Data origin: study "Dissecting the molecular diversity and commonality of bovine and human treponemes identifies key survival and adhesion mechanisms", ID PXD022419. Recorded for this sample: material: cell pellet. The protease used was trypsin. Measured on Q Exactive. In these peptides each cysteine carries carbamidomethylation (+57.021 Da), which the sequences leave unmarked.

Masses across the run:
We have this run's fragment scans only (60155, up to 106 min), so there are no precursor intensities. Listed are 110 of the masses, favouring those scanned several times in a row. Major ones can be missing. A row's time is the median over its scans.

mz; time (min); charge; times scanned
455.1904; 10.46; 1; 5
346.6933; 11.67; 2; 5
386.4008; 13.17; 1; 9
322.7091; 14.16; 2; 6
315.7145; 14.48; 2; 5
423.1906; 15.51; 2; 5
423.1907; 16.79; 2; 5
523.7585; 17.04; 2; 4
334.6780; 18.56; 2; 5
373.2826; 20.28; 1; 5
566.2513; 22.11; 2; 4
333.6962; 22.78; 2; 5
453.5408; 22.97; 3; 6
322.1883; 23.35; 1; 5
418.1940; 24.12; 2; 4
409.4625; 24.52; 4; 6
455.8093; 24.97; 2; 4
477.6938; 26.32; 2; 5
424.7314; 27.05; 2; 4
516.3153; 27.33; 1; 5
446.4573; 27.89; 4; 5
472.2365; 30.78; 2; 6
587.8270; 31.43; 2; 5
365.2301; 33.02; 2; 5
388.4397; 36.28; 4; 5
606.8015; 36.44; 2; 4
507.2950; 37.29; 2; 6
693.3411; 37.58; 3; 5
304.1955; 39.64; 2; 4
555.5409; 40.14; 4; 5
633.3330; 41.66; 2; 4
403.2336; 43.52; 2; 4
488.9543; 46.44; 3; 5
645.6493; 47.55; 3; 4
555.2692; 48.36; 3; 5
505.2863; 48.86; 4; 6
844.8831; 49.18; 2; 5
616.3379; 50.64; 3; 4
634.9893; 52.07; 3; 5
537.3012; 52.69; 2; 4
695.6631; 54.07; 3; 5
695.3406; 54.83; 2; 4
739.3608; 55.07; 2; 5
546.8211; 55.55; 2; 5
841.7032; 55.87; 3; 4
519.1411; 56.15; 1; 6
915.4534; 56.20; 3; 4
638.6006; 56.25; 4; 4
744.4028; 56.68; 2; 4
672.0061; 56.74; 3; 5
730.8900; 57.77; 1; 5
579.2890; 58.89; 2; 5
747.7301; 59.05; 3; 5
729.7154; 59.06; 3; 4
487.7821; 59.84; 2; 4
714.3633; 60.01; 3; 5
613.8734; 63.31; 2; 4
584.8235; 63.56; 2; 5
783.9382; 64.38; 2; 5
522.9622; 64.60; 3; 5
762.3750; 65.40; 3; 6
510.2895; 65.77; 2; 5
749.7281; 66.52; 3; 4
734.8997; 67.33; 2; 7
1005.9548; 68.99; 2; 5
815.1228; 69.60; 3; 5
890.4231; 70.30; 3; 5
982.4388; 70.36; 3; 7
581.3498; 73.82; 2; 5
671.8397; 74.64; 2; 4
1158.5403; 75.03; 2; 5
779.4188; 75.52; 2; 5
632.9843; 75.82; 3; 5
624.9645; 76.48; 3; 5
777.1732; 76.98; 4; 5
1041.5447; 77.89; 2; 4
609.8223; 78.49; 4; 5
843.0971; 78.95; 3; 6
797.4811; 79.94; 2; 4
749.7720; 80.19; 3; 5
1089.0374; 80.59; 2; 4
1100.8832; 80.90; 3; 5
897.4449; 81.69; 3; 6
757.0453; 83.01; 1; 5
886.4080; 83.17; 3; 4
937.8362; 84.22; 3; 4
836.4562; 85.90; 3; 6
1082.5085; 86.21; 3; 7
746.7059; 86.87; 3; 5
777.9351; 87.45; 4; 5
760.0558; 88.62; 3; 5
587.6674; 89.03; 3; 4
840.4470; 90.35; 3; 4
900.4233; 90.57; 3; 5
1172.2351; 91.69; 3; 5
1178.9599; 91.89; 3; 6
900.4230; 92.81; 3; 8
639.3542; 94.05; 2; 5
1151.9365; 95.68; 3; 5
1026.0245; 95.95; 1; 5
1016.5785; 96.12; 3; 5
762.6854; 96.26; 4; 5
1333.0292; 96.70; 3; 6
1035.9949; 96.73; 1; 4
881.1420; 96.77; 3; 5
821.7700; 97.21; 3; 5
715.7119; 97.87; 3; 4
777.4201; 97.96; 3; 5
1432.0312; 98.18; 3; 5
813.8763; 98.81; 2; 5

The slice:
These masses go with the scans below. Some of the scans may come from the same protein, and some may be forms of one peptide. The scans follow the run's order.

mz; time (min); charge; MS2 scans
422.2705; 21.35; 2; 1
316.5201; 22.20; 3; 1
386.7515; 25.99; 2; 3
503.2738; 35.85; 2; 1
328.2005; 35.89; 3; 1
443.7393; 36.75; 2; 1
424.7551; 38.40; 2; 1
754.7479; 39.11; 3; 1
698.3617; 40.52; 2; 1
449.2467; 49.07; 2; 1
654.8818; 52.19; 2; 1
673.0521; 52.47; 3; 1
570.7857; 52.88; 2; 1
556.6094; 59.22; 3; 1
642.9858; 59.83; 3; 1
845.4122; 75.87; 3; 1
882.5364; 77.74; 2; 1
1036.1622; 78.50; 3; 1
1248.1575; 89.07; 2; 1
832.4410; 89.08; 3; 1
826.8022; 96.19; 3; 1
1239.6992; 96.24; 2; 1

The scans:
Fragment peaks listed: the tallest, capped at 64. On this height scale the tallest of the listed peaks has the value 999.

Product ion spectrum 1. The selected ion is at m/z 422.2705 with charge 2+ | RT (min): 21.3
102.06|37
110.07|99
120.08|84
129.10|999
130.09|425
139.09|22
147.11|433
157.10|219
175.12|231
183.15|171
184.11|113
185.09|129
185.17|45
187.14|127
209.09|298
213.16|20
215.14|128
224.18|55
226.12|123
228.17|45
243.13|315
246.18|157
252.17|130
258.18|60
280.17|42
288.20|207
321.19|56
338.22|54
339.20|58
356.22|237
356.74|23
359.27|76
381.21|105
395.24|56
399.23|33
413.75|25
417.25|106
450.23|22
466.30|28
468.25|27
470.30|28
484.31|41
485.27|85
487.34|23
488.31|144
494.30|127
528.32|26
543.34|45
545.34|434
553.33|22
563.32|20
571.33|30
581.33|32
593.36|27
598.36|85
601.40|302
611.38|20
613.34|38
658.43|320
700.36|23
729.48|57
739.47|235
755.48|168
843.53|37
Peak labels: 147.11 = y1, 246.18 = y2, 359.27 = y3, 488.31 = y4, 601.40 = y5, 729.48 = y6, 356.22 = b3, 485.27 = b4, 598.36 = b5, 129.10 = y1-H2O, 130.09 = y1-NH3, 228.17 = y2-H2O, 470.30 = y4-H2O, 356.74 = y6-NH3^2+, 226.12 = b2-NH3, 338.22 = b3-H2O, 339.20 = b3-NH3, 468.25 = b4-NH3, 581.33 = b5-NH3, 413.75 = precursor-NH3^2+, 484.31 = internal KIEI, 102.06 = imm(E)
Possible identities: {"NKIEIVK": "99%"}
Probable second peptide in the scan: SPIKELR, charge 2, m/z 421.76; its peaks: 175.12 = y1, 185.09 = b2, 288.20 = y2, 417.25 = y3, 545.34 = y4, 658.43 = y5, 755.48 = y6

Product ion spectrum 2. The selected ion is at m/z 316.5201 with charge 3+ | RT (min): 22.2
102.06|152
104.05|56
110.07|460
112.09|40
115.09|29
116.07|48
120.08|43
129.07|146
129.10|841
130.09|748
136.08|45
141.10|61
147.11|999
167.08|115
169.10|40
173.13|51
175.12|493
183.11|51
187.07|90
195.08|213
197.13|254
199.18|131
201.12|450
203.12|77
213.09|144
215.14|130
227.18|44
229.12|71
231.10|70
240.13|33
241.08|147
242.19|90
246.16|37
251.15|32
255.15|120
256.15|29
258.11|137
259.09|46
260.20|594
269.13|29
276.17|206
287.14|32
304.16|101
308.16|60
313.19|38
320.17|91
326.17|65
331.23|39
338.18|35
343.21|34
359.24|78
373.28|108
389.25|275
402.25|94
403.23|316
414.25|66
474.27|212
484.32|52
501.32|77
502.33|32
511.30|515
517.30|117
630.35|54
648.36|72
Peak labels: 175.12 = y1, 343.21 = y3, 414.25 = y4, 511.30 = y5, 256.15 = y5^2+, 648.36 = y6, 255.15 = y2-NH3, 169.10 = b2-H2O, 110.07 = imm(H), 112.09 = imm(R-NH3)
Possible identities: {"VSLHPAAPR": "85%", "something unlisted": "15%"}

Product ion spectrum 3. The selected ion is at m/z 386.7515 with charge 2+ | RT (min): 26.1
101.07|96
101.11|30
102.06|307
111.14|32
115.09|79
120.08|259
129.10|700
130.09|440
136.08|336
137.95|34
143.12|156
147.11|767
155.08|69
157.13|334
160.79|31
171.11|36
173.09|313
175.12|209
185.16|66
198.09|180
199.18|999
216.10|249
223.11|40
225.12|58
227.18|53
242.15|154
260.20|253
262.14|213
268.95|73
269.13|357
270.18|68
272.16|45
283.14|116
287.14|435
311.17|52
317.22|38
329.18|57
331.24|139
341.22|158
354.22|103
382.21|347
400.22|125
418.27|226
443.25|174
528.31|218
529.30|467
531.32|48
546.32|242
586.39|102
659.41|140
Peak labels: 147.11 = y1, 260.20 = y2, 331.24 = y3, 418.27 = y4, 546.32 = y5, 659.41 = y6, 227.18 = b2, 129.10 = y1-H2O, 130.09 = y1-NH3, 528.31 = y5-H2O, 529.30 = y5-NH3, 199.18 = a2, 269.13 = internal QSA-H2O, 272.16 = internal SAI, 287.14 = internal QSA, 311.17 = internal IQS-H2O, 329.18 = internal IQS, 400.22 = internal IQSA, 101.07 = imm(Q), 101.11 = imm(K)
Possible identities: {"LIQSAIK": "99%"}

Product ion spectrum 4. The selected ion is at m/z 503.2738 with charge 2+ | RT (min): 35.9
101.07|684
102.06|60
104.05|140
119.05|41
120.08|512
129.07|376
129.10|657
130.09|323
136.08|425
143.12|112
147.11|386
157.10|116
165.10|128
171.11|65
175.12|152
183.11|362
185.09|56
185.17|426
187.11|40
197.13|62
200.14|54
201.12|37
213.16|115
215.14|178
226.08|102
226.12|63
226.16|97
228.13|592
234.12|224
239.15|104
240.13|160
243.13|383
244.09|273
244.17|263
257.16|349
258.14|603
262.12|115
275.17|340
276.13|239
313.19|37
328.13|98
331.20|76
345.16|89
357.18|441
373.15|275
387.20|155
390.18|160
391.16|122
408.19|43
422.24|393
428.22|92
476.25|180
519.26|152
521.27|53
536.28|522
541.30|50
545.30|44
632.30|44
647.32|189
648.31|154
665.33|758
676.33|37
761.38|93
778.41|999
Peak labels: 147.11 = y1, 275.17 = y2, 422.24 = y3, 536.28 = y4, 665.33 = y5, 778.41 = y6, 129.07 = b2, 228.13 = b3, 129.10 = y1-H2O, 130.09 = y1-NH3, 257.16 = y2-H2O, 258.14 = y2-NH3, 519.26 = y4-NH3, 647.32 = y5-H2O, 761.38 = y6-NH3, 101.07 = a2, 200.14 = a3, 143.12 = internal AV-CO, 171.11 = internal AV, 185.17 = internal VL-CO, 213.16 = internal VL, 215.14 = internal LE-CO, 226.08 = internal EN-H2O, 234.12 = internal NF-CO, 243.13 = internal LE, 244.09 = internal EN, 262.12 = internal NF, 276.13 = internal FQ, 357.18 = internal LEN, 373.15 = internal ENF-H2O, 390.18 = internal NFQ, 391.16 = internal ENF, 102.06 = imm(E), 120.08 = imm(F)
Possible identities: {"GAVLENFQK": "99%"}
Probable second peptide in the scan: SPKDIQYMDVSPK, charge 3, m/z 503.26; its peaks: 185.09 = b2, 244.17 = y2, 313.19 = b3, 331.20 = y3, 428.22 = b4, 541.30 = b5, 545.30 = y5, 676.33 = y6

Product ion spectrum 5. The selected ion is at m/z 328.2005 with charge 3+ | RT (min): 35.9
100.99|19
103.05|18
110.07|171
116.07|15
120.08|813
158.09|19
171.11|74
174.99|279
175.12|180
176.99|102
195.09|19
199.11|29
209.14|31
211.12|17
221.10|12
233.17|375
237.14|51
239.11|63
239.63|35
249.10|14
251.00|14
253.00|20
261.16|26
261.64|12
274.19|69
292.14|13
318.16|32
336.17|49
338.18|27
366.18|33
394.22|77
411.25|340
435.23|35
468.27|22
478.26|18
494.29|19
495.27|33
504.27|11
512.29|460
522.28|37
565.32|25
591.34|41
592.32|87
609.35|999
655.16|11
Peak labels: 175.12 = y1, 274.19 = y2, 411.25 = y3, 512.29 = y4, 609.35 = y5, 261.16 = b2, 158.09 = y1-NH3, 394.22 = y3-NH3, 494.29 = y4-H2O, 495.27 = y4-NH3, 591.34 = y5-H2O, 592.32 = y5-NH3, 233.17 = a2, 171.11 = internal PT-CO, 199.11 = internal PT, 209.14 = internal HV-CO, 211.12 = internal TH-CO, 221.10 = internal TH-H2O, 237.14 = internal HV, 239.11 = internal TH, 318.16 = internal PTH-H2O, 336.17 = internal PTH, 338.18 = internal THV, 435.23 = internal PTHV, 110.07 = imm(H), 120.08 = imm(F)
Possible identities: {"IFIPTHVR": "99%"}

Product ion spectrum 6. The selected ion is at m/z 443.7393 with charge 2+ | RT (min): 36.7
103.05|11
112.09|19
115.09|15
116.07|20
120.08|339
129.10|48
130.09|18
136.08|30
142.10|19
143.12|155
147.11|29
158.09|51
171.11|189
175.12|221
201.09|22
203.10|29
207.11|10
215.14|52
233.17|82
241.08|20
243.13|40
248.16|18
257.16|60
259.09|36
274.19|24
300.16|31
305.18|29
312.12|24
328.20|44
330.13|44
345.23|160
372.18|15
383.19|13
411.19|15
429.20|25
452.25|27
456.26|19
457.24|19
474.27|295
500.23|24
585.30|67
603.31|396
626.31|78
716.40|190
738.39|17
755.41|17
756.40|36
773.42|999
Peak labels: 147.11 = y1, 248.16 = y2, 305.18 = y3, 452.25 = y4, 626.31 = y6, 129.10 = y1-H2O, 130.09 = y1-NH3, 233.17 = a2, 120.08 = imm(F)
Possible identities: {"FISSFGTK": "90%"}
Probable second peptide in the scan: IGLEEAVR, charge 2, m/z 443.75; its peaks: 171.11 = b2, 175.12 = y1, 274.19 = y2, 345.23 = y3, 474.27 = y4, 603.31 = y5, 716.40 = y6, 773.42 = y7

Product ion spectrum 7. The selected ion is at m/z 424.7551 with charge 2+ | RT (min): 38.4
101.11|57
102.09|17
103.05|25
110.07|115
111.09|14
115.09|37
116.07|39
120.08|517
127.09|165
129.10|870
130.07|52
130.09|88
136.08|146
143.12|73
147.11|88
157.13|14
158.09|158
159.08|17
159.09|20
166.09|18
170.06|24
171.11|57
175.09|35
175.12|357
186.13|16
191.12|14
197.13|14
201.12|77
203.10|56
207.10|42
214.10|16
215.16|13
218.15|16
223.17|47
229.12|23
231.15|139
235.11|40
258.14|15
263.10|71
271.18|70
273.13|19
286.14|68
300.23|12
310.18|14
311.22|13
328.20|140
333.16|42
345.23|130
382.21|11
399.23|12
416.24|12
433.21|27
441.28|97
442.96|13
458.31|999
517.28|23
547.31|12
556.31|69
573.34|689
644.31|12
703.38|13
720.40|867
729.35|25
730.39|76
Peak labels: 175.12 = y1, 345.23 = y3, 458.31 = y4, 573.34 = y5, 720.40 = y6, 158.09 = y1-NH3, 271.18 = y2-NH3, 328.20 = y3-NH3, 441.28 = y4-NH3, 556.31 = y5-NH3, 703.38 = y6-NH3, 101.11 = a1, 416.24 = precursor-NH3^2+, 143.12 = internal LG-CO, 171.11 = internal LG, 201.12 = internal DL-CO, 229.12 = internal DL, 235.11 = internal FD-CO, 263.10 = internal FD, 286.14 = internal DLG, 399.23 = internal DLGL, 433.21 = internal FDLG, 120.08 = imm(F)
Possible identities: {"KFDLGLR": "99%"}

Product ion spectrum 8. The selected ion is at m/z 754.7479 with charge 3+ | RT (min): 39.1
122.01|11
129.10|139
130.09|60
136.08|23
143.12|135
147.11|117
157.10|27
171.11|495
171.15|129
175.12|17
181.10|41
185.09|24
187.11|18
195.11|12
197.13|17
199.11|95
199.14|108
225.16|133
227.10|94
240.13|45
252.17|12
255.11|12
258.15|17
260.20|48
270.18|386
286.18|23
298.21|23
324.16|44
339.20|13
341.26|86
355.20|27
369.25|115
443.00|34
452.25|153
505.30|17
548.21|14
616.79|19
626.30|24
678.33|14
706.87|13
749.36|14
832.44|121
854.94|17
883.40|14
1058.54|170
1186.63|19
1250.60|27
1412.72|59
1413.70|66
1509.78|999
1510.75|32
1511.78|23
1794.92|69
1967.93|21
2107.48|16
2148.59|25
Peak labels: 147.11 = y1, 260.20 = y2, 505.30 = y5, 832.44 = y8, 1058.54 = y10, 1186.63 = y11, 1412.72 = y13, 706.87 = y13^2+, 1509.78 = y14, 1794.92 = y17, 171.11 = b2, 270.18 = b3, 369.25 = b4, 129.10 = y1-H2O, 130.09 = y1-NH3, 252.17 = b3-H2O, 143.12 = a2, 341.26 = a4, 157.10 = internal SP-CO, 171.15 = internal VV-CO, 181.10 = internal PT-H2O, 185.09 = internal SP, 187.11 = internal VS, 195.11 = internal PP, 199.11 = internal PT, 199.14 = internal VV, 227.10 = internal PE, 240.13 = internal EK-H2O, 258.15 = internal EK, 286.18 = internal VVS, 298.21 = internal VVV, 324.16 = internal PPE, 355.20 = internal PEK, 452.25 = internal PPEK
Possible identities: {"VAVVVSPTPPEKPEPETSSAIK": "99%"}

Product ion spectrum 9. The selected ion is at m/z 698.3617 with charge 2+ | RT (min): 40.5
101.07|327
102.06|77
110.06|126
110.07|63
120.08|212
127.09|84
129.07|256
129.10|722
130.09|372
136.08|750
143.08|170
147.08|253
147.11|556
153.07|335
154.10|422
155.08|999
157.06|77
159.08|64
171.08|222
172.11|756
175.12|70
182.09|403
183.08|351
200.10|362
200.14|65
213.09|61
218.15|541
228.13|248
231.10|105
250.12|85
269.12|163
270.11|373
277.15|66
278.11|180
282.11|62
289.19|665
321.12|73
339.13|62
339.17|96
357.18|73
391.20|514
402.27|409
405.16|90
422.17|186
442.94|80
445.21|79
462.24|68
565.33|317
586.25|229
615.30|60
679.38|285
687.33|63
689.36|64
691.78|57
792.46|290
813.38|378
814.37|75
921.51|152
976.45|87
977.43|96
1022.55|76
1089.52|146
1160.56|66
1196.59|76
Peak labels: 147.11 = y1, 218.15 = y2, 289.19 = y3, 402.27 = y4, 565.33 = y5, 679.38 = y6, 792.46 = y7, 921.51 = y8, 1022.55 = y9, 200.10 = b2, 129.10 = y1-H2O, 130.09 = y1-NH3, 200.14 = y2-H2O, 182.09 = b2-H2O, 183.08 = b2-NH3, 269.12 = b3-H2O, 270.11 = b3-NH3, 586.25 = b6-H2O, 813.38 = b8-H2O, 976.45 = b9-H2O, 1089.52 = b10-H2O, 1160.56 = b11-H2O, 101.07 = a1, 172.11 = a2, 689.36 = precursor-H2O^2+, 143.08 = internal AA, 159.08 = internal AS, 213.09 = internal TE-H2O, 228.13 = internal LN, 231.10 = internal TE, 250.12 = internal NY-CO, 277.15 = internal YL, 278.11 = internal NY, 339.17 = internal ELN-H2O, 357.18 = internal ELN, 391.20 = internal LNY, 405.16 = internal SSTE, 462.24 = internal NYLA, 102.06 = imm(E), 136.08 = imm(Y)
Possible identities: {"QASSTELNYLAAK": "99%"}

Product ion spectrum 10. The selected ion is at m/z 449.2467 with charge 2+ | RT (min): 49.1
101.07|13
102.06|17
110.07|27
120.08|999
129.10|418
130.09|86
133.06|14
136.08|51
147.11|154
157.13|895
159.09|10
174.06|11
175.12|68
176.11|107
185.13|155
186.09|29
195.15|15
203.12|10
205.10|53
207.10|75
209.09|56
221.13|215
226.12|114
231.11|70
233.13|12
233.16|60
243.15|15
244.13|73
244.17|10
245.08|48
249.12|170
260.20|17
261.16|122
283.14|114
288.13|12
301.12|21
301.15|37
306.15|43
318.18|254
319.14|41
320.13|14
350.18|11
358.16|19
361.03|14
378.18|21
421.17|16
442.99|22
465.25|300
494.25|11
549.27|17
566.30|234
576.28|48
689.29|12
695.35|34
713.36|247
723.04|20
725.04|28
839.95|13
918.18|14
Peak labels: 147.11 = y1, 261.16 = y2, 318.18 = y3, 465.25 = y4, 233.13 = y4^2+, 566.30 = y5, 713.36 = y6, 185.13 = b2, 129.10 = y1-H2O, 130.09 = y1-NH3, 243.15 = y2-H2O, 244.13 = y2-NH3, 301.15 = y3-NH3, 549.27 = y5-NH3, 695.35 = y6-H2O, 157.13 = a2, 205.10 = internal FG, 221.13 = internal FT-CO, 231.11 = internal FT-H2O, 249.12 = internal FT, 288.13 = internal TFG-H2O, 306.15 = internal TFG, 319.14 = internal FGN, 120.08 = imm(F)
Possible identities: {"ALFTFGNK": "99%"}

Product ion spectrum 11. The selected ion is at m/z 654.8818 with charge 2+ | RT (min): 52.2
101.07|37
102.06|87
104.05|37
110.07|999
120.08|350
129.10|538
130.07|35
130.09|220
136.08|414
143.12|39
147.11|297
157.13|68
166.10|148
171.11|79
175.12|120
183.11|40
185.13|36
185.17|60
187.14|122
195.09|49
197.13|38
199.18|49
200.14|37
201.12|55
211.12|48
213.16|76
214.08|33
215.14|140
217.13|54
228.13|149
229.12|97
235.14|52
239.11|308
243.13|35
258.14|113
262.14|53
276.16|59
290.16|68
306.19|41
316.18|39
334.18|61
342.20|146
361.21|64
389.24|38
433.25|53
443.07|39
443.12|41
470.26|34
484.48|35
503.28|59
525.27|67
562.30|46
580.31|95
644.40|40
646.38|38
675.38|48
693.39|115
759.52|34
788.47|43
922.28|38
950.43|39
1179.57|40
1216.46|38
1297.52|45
Peak labels: 147.11 = y1, 276.16 = y2, 389.24 = y3, 503.28 = y4, 239.11 = b2, 580.31 = b5, 693.39 = b6, 129.10 = y1-H2O, 130.09 = y1-NH3, 258.14 = y2-H2O, 433.25 = b4-H2O, 562.30 = b5-H2O, 675.38 = b6-H2O, 788.47 = b7-H2O, 211.12 = a2, 646.38 = precursor-NH3^2+, 342.20 = internal LVE, 470.26 = internal EIIN, 102.06 = imm(E), 110.07 = imm(H)
Possible identities: {"HTLVEIINLEK": "99%"}

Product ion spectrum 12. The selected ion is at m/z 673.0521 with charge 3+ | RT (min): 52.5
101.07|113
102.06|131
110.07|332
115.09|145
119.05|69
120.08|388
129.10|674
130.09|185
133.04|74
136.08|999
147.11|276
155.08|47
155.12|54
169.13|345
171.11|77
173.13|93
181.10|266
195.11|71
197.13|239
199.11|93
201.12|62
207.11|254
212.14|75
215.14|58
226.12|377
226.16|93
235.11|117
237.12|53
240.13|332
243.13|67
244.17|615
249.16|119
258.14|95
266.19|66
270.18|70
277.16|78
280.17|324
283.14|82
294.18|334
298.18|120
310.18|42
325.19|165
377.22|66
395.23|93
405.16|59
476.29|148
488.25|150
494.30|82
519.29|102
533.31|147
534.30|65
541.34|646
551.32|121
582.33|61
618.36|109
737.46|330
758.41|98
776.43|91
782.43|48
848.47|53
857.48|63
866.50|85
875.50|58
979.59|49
Peak labels: 147.11 = y1, 244.17 = y2, 541.34 = y5, 737.46 = y7, 866.50 = y8, 979.59 = y9, 258.14 = b2, 551.32 = b5, 776.43 = b7, 875.50 = b8, 129.10 = y1-H2O, 130.09 = y1-NH3, 226.16 = y2-H2O, 848.47 = y8-H2O, 240.13 = b2-H2O, 533.31 = b5-H2O, 534.30 = b5-NH3, 758.41 = b7-H2O, 857.48 = b8-H2O, 102.06 = a1, 169.13 = internal PV-CO, 171.11 = internal PT-CO, 173.13 = internal TV-CO, 181.10 = internal PT-H2O, 195.11 = internal PP, 197.13 = internal PV, 199.11 = internal PT, 201.12 = internal TV, 215.14 = internal LE-CO, 226.12 = internal PQ, 243.13 = internal LE, 249.16 = internal YL-CO, 277.16 = internal YL, 280.17 = internal VPT-H2O, 294.18 = internal PPV, 298.18 = internal VPT, 325.19 = internal VPQ, 395.23 = internal PVPT, 488.25 = internal PQVY, 494.30 = internal PVPTV, 519.29 = internal PPVPQ, 618.36 = internal PPVPQV, 101.07 = imm(Q), 136.08 = imm(Y)
Possible identities: {"EKPPVPQVYLEPVPTVPK": "99%"}

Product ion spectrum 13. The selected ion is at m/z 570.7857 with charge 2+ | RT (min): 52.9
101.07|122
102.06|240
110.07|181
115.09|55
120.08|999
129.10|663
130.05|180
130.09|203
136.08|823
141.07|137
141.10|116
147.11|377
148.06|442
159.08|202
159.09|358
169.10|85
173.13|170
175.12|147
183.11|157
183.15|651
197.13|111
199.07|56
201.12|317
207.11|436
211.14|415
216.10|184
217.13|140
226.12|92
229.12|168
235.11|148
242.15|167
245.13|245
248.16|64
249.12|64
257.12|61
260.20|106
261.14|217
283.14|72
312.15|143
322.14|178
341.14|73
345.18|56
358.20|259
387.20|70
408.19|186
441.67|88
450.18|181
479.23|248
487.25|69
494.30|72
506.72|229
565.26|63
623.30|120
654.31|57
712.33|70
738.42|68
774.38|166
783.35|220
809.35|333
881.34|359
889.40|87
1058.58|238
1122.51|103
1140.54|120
Peak labels: 148.06 = y1, 261.14 = y2, 358.20 = y3, 345.18 = b3, 565.26 = b5, 712.33 = b6, 130.05 = y1-H2O, 226.12 = b2-H2O, 322.14 = internal TGY, 479.23 = internal YFAP, 102.06 = imm(E), 120.08 = imm(F), 136.08 = imm(Y)
Possible identities: {"DKTGYFAPLE": "90%"}

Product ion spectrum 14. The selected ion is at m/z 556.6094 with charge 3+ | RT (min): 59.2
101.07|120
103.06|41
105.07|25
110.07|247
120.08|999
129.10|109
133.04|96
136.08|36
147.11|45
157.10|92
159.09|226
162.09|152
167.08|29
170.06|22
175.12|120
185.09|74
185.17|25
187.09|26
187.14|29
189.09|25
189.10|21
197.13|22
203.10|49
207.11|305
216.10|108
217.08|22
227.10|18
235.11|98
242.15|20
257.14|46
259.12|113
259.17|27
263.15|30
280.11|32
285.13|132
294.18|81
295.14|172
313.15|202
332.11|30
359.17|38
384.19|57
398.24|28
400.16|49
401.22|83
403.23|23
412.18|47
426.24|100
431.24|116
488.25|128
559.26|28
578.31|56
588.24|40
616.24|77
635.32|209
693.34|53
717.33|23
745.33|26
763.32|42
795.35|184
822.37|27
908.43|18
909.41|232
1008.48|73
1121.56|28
Peak labels: 147.11 = y1, 294.18 = y2, 431.24 = y3, 578.31 = y4, 693.34 = y5, 822.37 = y6, 909.41 = y7, 1008.48 = y8, 1121.56 = y9, 235.11 = b2, 129.10 = y1-H2O, 207.11 = a2, 157.10 = internal SP-CO, 167.08 = internal SP-H2O, 185.09 = internal SP, 189.09 = internal SE-CO, 216.10 = internal SQ, 217.08 = internal SE, 242.15 = internal QL, 257.14 = internal FH-CO, 285.13 = internal FH, 295.14 = internal PSQ-H2O, 313.15 = internal PSQ, 332.11 = internal SED, 400.16 = internal DFH, 426.24 = internal PSQL, 101.07 = imm(Q), 110.07 = imm(H), 120.08 = imm(F)
Possible identities: {"FSPSQLVSEDFHFK": "99%"}
Probable second peptide in the scan: EGKDFWLCFSPER, charge 3, m/z 557.59; its peaks: 175.12 = y1, 401.22 = y3, 488.25 = y4, 635.32 = y5, 795.35 = y6, 908.43 = y7

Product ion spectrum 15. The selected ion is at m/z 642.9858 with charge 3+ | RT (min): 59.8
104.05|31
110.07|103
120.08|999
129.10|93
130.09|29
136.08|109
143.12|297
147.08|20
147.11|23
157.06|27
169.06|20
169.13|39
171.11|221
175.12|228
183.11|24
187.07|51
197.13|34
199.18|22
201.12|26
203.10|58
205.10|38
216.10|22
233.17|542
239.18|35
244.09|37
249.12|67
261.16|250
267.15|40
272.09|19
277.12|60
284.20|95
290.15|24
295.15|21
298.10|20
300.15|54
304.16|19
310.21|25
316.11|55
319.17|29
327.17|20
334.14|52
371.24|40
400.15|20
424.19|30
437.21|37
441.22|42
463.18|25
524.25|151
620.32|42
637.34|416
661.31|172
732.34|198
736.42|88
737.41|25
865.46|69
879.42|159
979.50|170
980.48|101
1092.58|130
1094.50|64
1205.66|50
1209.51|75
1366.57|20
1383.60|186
Peak labels: 175.12 = y1, 290.15 = y2, 437.21 = y3, 524.25 = y4, 661.31 = y5, 732.34 = y6, 879.42 = y7, 1094.50 = y9, 1383.60 = y12, 171.11 = b2, 284.20 = b3, 1366.57 = y12-NH3, 143.12 = a2, 183.11 = internal LS-H2O, 201.12 = internal LS, 216.10 = internal NT, 249.12 = internal TF, 110.07 = imm(H), 120.08 = imm(F)
Possible identities: {"AVIFLSSDNTFAHSFDR": "99%"}
Probable second peptide in the scan: IFFEGELINEVPVHER, charge 3, m/z 643.34; its peaks: 261.16 = b2, 304.16 = y2, 441.22 = y3, 637.34 = y5, 736.42 = y6, 865.46 = y7, 979.50 = y8, 1092.58 = y9, 1205.66 = y10

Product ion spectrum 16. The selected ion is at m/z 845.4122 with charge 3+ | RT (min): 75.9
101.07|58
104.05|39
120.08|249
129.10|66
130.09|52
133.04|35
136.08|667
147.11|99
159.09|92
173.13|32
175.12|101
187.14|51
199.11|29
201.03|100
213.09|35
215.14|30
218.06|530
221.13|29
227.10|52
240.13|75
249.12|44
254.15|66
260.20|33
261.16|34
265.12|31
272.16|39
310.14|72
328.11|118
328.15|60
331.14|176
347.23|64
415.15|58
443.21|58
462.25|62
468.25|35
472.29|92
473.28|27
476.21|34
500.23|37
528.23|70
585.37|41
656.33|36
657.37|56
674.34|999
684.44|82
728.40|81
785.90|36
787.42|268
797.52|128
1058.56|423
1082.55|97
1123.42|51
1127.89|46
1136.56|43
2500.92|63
Peak labels: 147.11 = y1, 260.20 = y2, 347.23 = y3, 462.25 = y4, 674.34 = y6, 787.42 = y7, 1058.56 = y10, 218.06 = b2, 331.14 = b3, 129.10 = y1-H2O, 130.09 = y1-NH3, 656.33 = y6-H2O, 187.14 = internal TL-CO, 213.09 = internal PD, 215.14 = internal TL, 221.13 = internal TF-CO, 249.12 = internal TF, 254.15 = internal IGT-H2O, 265.12 = internal YT, 272.16 = internal IGT, 328.11 = internal PDD, 415.15 = internal PDDS, 528.23 = internal PDDSL, 120.08 = imm(F), 133.04 = imm(C(cam)), 136.08 = imm(Y)
Possible identities: {"GCIYTFDTAGNYIGTLLPDDSLK": "90%"}

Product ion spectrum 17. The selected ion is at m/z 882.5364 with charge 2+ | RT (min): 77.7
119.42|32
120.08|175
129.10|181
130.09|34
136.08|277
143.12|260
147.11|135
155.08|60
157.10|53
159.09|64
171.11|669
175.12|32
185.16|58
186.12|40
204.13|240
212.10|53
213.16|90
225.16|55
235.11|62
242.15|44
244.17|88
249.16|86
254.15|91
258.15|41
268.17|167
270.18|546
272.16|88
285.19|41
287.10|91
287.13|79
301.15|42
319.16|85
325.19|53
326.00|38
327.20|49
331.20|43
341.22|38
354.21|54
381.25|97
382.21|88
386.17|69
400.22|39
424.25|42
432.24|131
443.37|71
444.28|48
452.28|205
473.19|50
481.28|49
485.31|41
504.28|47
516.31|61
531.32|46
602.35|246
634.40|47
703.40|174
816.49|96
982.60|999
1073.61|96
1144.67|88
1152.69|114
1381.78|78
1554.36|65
Peak labels: 147.11 = y1, 244.17 = y2, 331.20 = y3, 444.28 = y4, 531.32 = y5, 602.35 = y6, 982.60 = y10, 1152.69 = y12, 1381.78 = y15, 171.11 = b2, 270.18 = b3, 129.10 = y1-H2O, 130.09 = y1-NH3, 143.12 = a2, 155.08 = internal PG, 185.16 = internal VI-CO, 213.16 = internal VI, 242.15 = internal AGI, 254.15 = internal IGT-H2O, 268.17 = internal GIP, 272.16 = internal IGT, 287.13 = internal GTAG, 325.19 = internal GIPG, 381.25 = internal IPGL, 452.28 = internal PGLLA
Possible identities: {"AVVIGTAGIPGLLASLSPK": "99%"}
Probable second peptide in the scan: VGGGDSFASGIITGLLDGK, charge 2, m/z 882.46; its peaks: 157.10 = b2, 204.13 = y2, 319.16 = y3, 386.17 = b5, 432.24 = y4, 703.40 = y7

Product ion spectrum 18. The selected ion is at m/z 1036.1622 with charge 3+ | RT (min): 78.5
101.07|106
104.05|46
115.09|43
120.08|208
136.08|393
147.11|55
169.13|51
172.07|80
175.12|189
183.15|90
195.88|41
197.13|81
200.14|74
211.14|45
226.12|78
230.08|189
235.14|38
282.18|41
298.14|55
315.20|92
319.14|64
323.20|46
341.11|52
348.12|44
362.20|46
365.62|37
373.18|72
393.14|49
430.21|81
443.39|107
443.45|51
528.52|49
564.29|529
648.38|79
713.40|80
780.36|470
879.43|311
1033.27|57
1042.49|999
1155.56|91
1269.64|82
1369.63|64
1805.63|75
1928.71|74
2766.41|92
Peak labels: 175.12 = y1, 564.29 = y5, 780.36 = y7, 879.43 = y8, 1042.49 = y9, 1155.56 = y10, 1269.64 = y11, 172.07 = b2, 341.11 = b4-NH3, 226.12 = internal PQ, 230.08 = internal DN, 319.14 = internal FGN, 373.18 = internal PQF, 393.14 = internal DNY, 430.21 = internal GPQF, 101.07 = imm(Q), 120.08 = imm(F), 136.08 = imm(Y)
Possible identities: {"GNGEFIGPQFLAVDNYDNIYVTDFGNAR": "90%"}

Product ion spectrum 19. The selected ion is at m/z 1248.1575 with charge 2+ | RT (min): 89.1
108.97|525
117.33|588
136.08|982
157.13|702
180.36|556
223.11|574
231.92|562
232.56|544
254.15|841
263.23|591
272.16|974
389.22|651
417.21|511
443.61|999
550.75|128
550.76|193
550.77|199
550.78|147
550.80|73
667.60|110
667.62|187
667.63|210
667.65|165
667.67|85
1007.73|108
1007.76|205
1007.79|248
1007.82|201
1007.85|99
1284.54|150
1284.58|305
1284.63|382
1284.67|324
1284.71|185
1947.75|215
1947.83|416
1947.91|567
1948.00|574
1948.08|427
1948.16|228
Peak labels: 1284.63 = y10, 1948.00 = y16, 272.16 = b3, 254.15 = b3-H2O, 417.21 = b4-H2O, 157.13 = a2, 136.08 = imm(Y)
Possible identities: {"ALSYIPENPLILEWLGNAYYR": "60%", "something unlisted": "40%"}

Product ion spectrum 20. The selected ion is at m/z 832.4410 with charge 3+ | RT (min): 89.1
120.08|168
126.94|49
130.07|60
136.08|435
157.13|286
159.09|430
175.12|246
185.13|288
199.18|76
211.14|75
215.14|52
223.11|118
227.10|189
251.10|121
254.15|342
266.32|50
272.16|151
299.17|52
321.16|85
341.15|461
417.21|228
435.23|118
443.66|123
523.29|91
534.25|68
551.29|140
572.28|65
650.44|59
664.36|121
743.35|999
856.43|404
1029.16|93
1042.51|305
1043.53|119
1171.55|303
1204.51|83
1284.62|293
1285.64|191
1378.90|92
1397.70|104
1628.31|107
Peak labels: 175.12 = y1, 572.28 = y4, 743.35 = y6, 856.43 = y7, 1042.51 = y8, 1171.55 = y9, 1284.62 = y10, 1397.70 = y11, 185.13 = b2, 272.16 = b3, 435.23 = b4, 321.16 = y2-NH3, 254.15 = b3-H2O, 417.21 = b4-H2O, 157.13 = a2, 211.14 = internal IP, 223.11 = internal SY-CO, 227.10 = internal PE, 251.10 = internal SY, 341.15 = internal PEN, 551.29 = internal PENPL, 664.36 = internal PENPLI, 136.08 = imm(Y), 159.09 = imm(W)
Possible identities: {"ALSYIPENPLILEWLGNAYYR": "99%"}

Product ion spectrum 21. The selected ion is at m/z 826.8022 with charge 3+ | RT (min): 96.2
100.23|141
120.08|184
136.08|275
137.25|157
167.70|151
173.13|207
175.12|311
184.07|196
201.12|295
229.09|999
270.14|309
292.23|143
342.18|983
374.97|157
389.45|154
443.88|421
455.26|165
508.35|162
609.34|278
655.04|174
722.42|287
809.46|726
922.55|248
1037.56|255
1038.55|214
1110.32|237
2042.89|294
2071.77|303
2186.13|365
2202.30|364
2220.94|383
Peak labels: 175.12 = y1, 609.34 = y5, 722.42 = y6, 809.46 = y7, 922.55 = y8, 1037.56 = y9, 229.09 = b2, 342.18 = b3, 455.26 = b4, 173.13 = internal SL-CO, 201.12 = internal SL, 136.08 = imm(Y)
Possible identities: {"NNLLVSSLSTVSLIDISLASIYR": "90%"}

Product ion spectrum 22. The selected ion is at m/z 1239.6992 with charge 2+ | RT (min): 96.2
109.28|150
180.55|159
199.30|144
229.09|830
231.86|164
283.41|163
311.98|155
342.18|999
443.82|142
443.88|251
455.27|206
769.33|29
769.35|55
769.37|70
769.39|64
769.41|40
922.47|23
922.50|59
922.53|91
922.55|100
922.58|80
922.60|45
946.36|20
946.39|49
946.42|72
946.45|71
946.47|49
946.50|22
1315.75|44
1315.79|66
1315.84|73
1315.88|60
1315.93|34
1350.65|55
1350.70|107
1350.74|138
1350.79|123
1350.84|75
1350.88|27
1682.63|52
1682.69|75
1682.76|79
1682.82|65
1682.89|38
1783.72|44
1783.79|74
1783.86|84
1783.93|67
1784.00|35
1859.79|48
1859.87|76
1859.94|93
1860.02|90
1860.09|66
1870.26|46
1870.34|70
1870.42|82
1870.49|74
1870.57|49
The same neutral mass as scan 21, in a different charge state and at about the same time. Recurring here: that scan's b2, b3, b4 and y8.
Peak labels: 922.53 = y8, 1350.74 = y12, 229.09 = b2, 342.18 = b3, 455.27 = b4
Possible identities: {"NNLLVSSLSTVSLIDISLASIYR": "60%", "something unlisted": "40%"}

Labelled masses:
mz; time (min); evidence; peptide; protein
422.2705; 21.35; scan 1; NKIEIVK; Tetratricopeptide repeat protein (A0A0B7H223)
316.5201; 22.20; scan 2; VSLHPAAPR; Sporulation and cell division repeat protein (A0A0B7GR79)
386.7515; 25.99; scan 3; LIQSAIK; Tetratricopeptide repeat protein (A0A0B7H223)
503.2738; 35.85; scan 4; GAVLENFQK; Sporulation and cell division repeat protein (A0A0B7GR79)
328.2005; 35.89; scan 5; IFIPTHVR; Sporulation and cell division repeat protein (A0A0B7GR79)
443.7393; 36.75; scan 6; FISSFGTK; Tetratricopeptide repeat protein (A0A0B7H223)
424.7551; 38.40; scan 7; KFDLGLR; Tetratricopeptide repeat protein (A0A0B7H223)
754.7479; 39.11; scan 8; VAVVVSPTPPEKPEPETSSAIK; Sporulation and cell division repeat protein (A0A0B7GR79)
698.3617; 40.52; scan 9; QASSTELNYLAAK; Tetratricopeptide repeat protein (A0A0B7H223)
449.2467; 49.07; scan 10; ALFTFGNK; Tetratricopeptide repeat protein (A0A0B7H223)
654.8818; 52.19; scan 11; HTLVEIINLEK; Sporulation and cell division repeat protein (A0A0B7GR79)
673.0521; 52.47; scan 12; EKPPVPQVYLEPVPTVPK; Sporulation and cell division repeat protein (A0A0B7GR79)
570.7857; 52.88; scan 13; DKTGYFAPLE; Tetratricopeptide repeat protein (A0A0B7H223)
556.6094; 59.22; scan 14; FSPSQLVSEDFHFK; Tetratricopeptide repeat protein (A0A0B7H223)
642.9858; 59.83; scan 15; AVIFLSSDNTFAHSFDR; Tetratricopeptide repeat protein (A0A0B7H223)
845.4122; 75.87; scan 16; GCIYTFDTAGNYIGTLLPDDSLK; Tetratricopeptide repeat protein (A0A0B7H223)
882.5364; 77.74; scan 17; AVVIGTAGIPGLLASLSPK; Sporulation and cell division repeat protein (A0A0B7GR79)
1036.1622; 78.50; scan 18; GNGEFIGPQFLAVDNYDNIYVTDFGNAR; Tetratricopeptide repeat protein (A0A0B7H223)
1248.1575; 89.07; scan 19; ALSYIPENPLILEWLGNAYYR (uncertain); Tetratricopeptide repeat protein (A0A0B7H223), if the peptide is right
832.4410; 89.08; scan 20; ALSYIPENPLILEWLGNAYYR; Tetratricopeptide repeat protein (A0A0B7H223)
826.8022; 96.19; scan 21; NNLLVSSLSTVSLIDISLASIYR; Tetratricopeptide repeat protein (A0A0B7H223)
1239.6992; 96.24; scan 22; NNLLVSSLSTVSLIDISLASIYR (uncertain); Tetratricopeptide repeat protein (A0A0B7H223), if the peptide is right

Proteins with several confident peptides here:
- Scans 1, 3, 6, 7, 9, 10, 13, 14, 15, 16, 18, 20 and 21: 13 peptides of Tetratricopeptide repeat protein (FUT82_11740, A0A0B7H223, Treponema phagedenis). These scans cover residues 68-88, 114-120, 228-235, 238-265, 275-282, 310-332, 342-364, 488-494, 521-534, 542-548, 562-578, 603-615 and 676-685 of its 685 residues. Scans 19 and 22 may belong here too.
- Scans 2, 4, 5, 8, 11, 12 and 17: 7 peptides of Sporulation and cell division repeat protein (TPHV1_140052, A0A0B7GR79, Treponema phagedenis). These scans cover residues 49-59, 65-83, 100-107, 203-229, 246-267 and 502-510 of its 522 residues.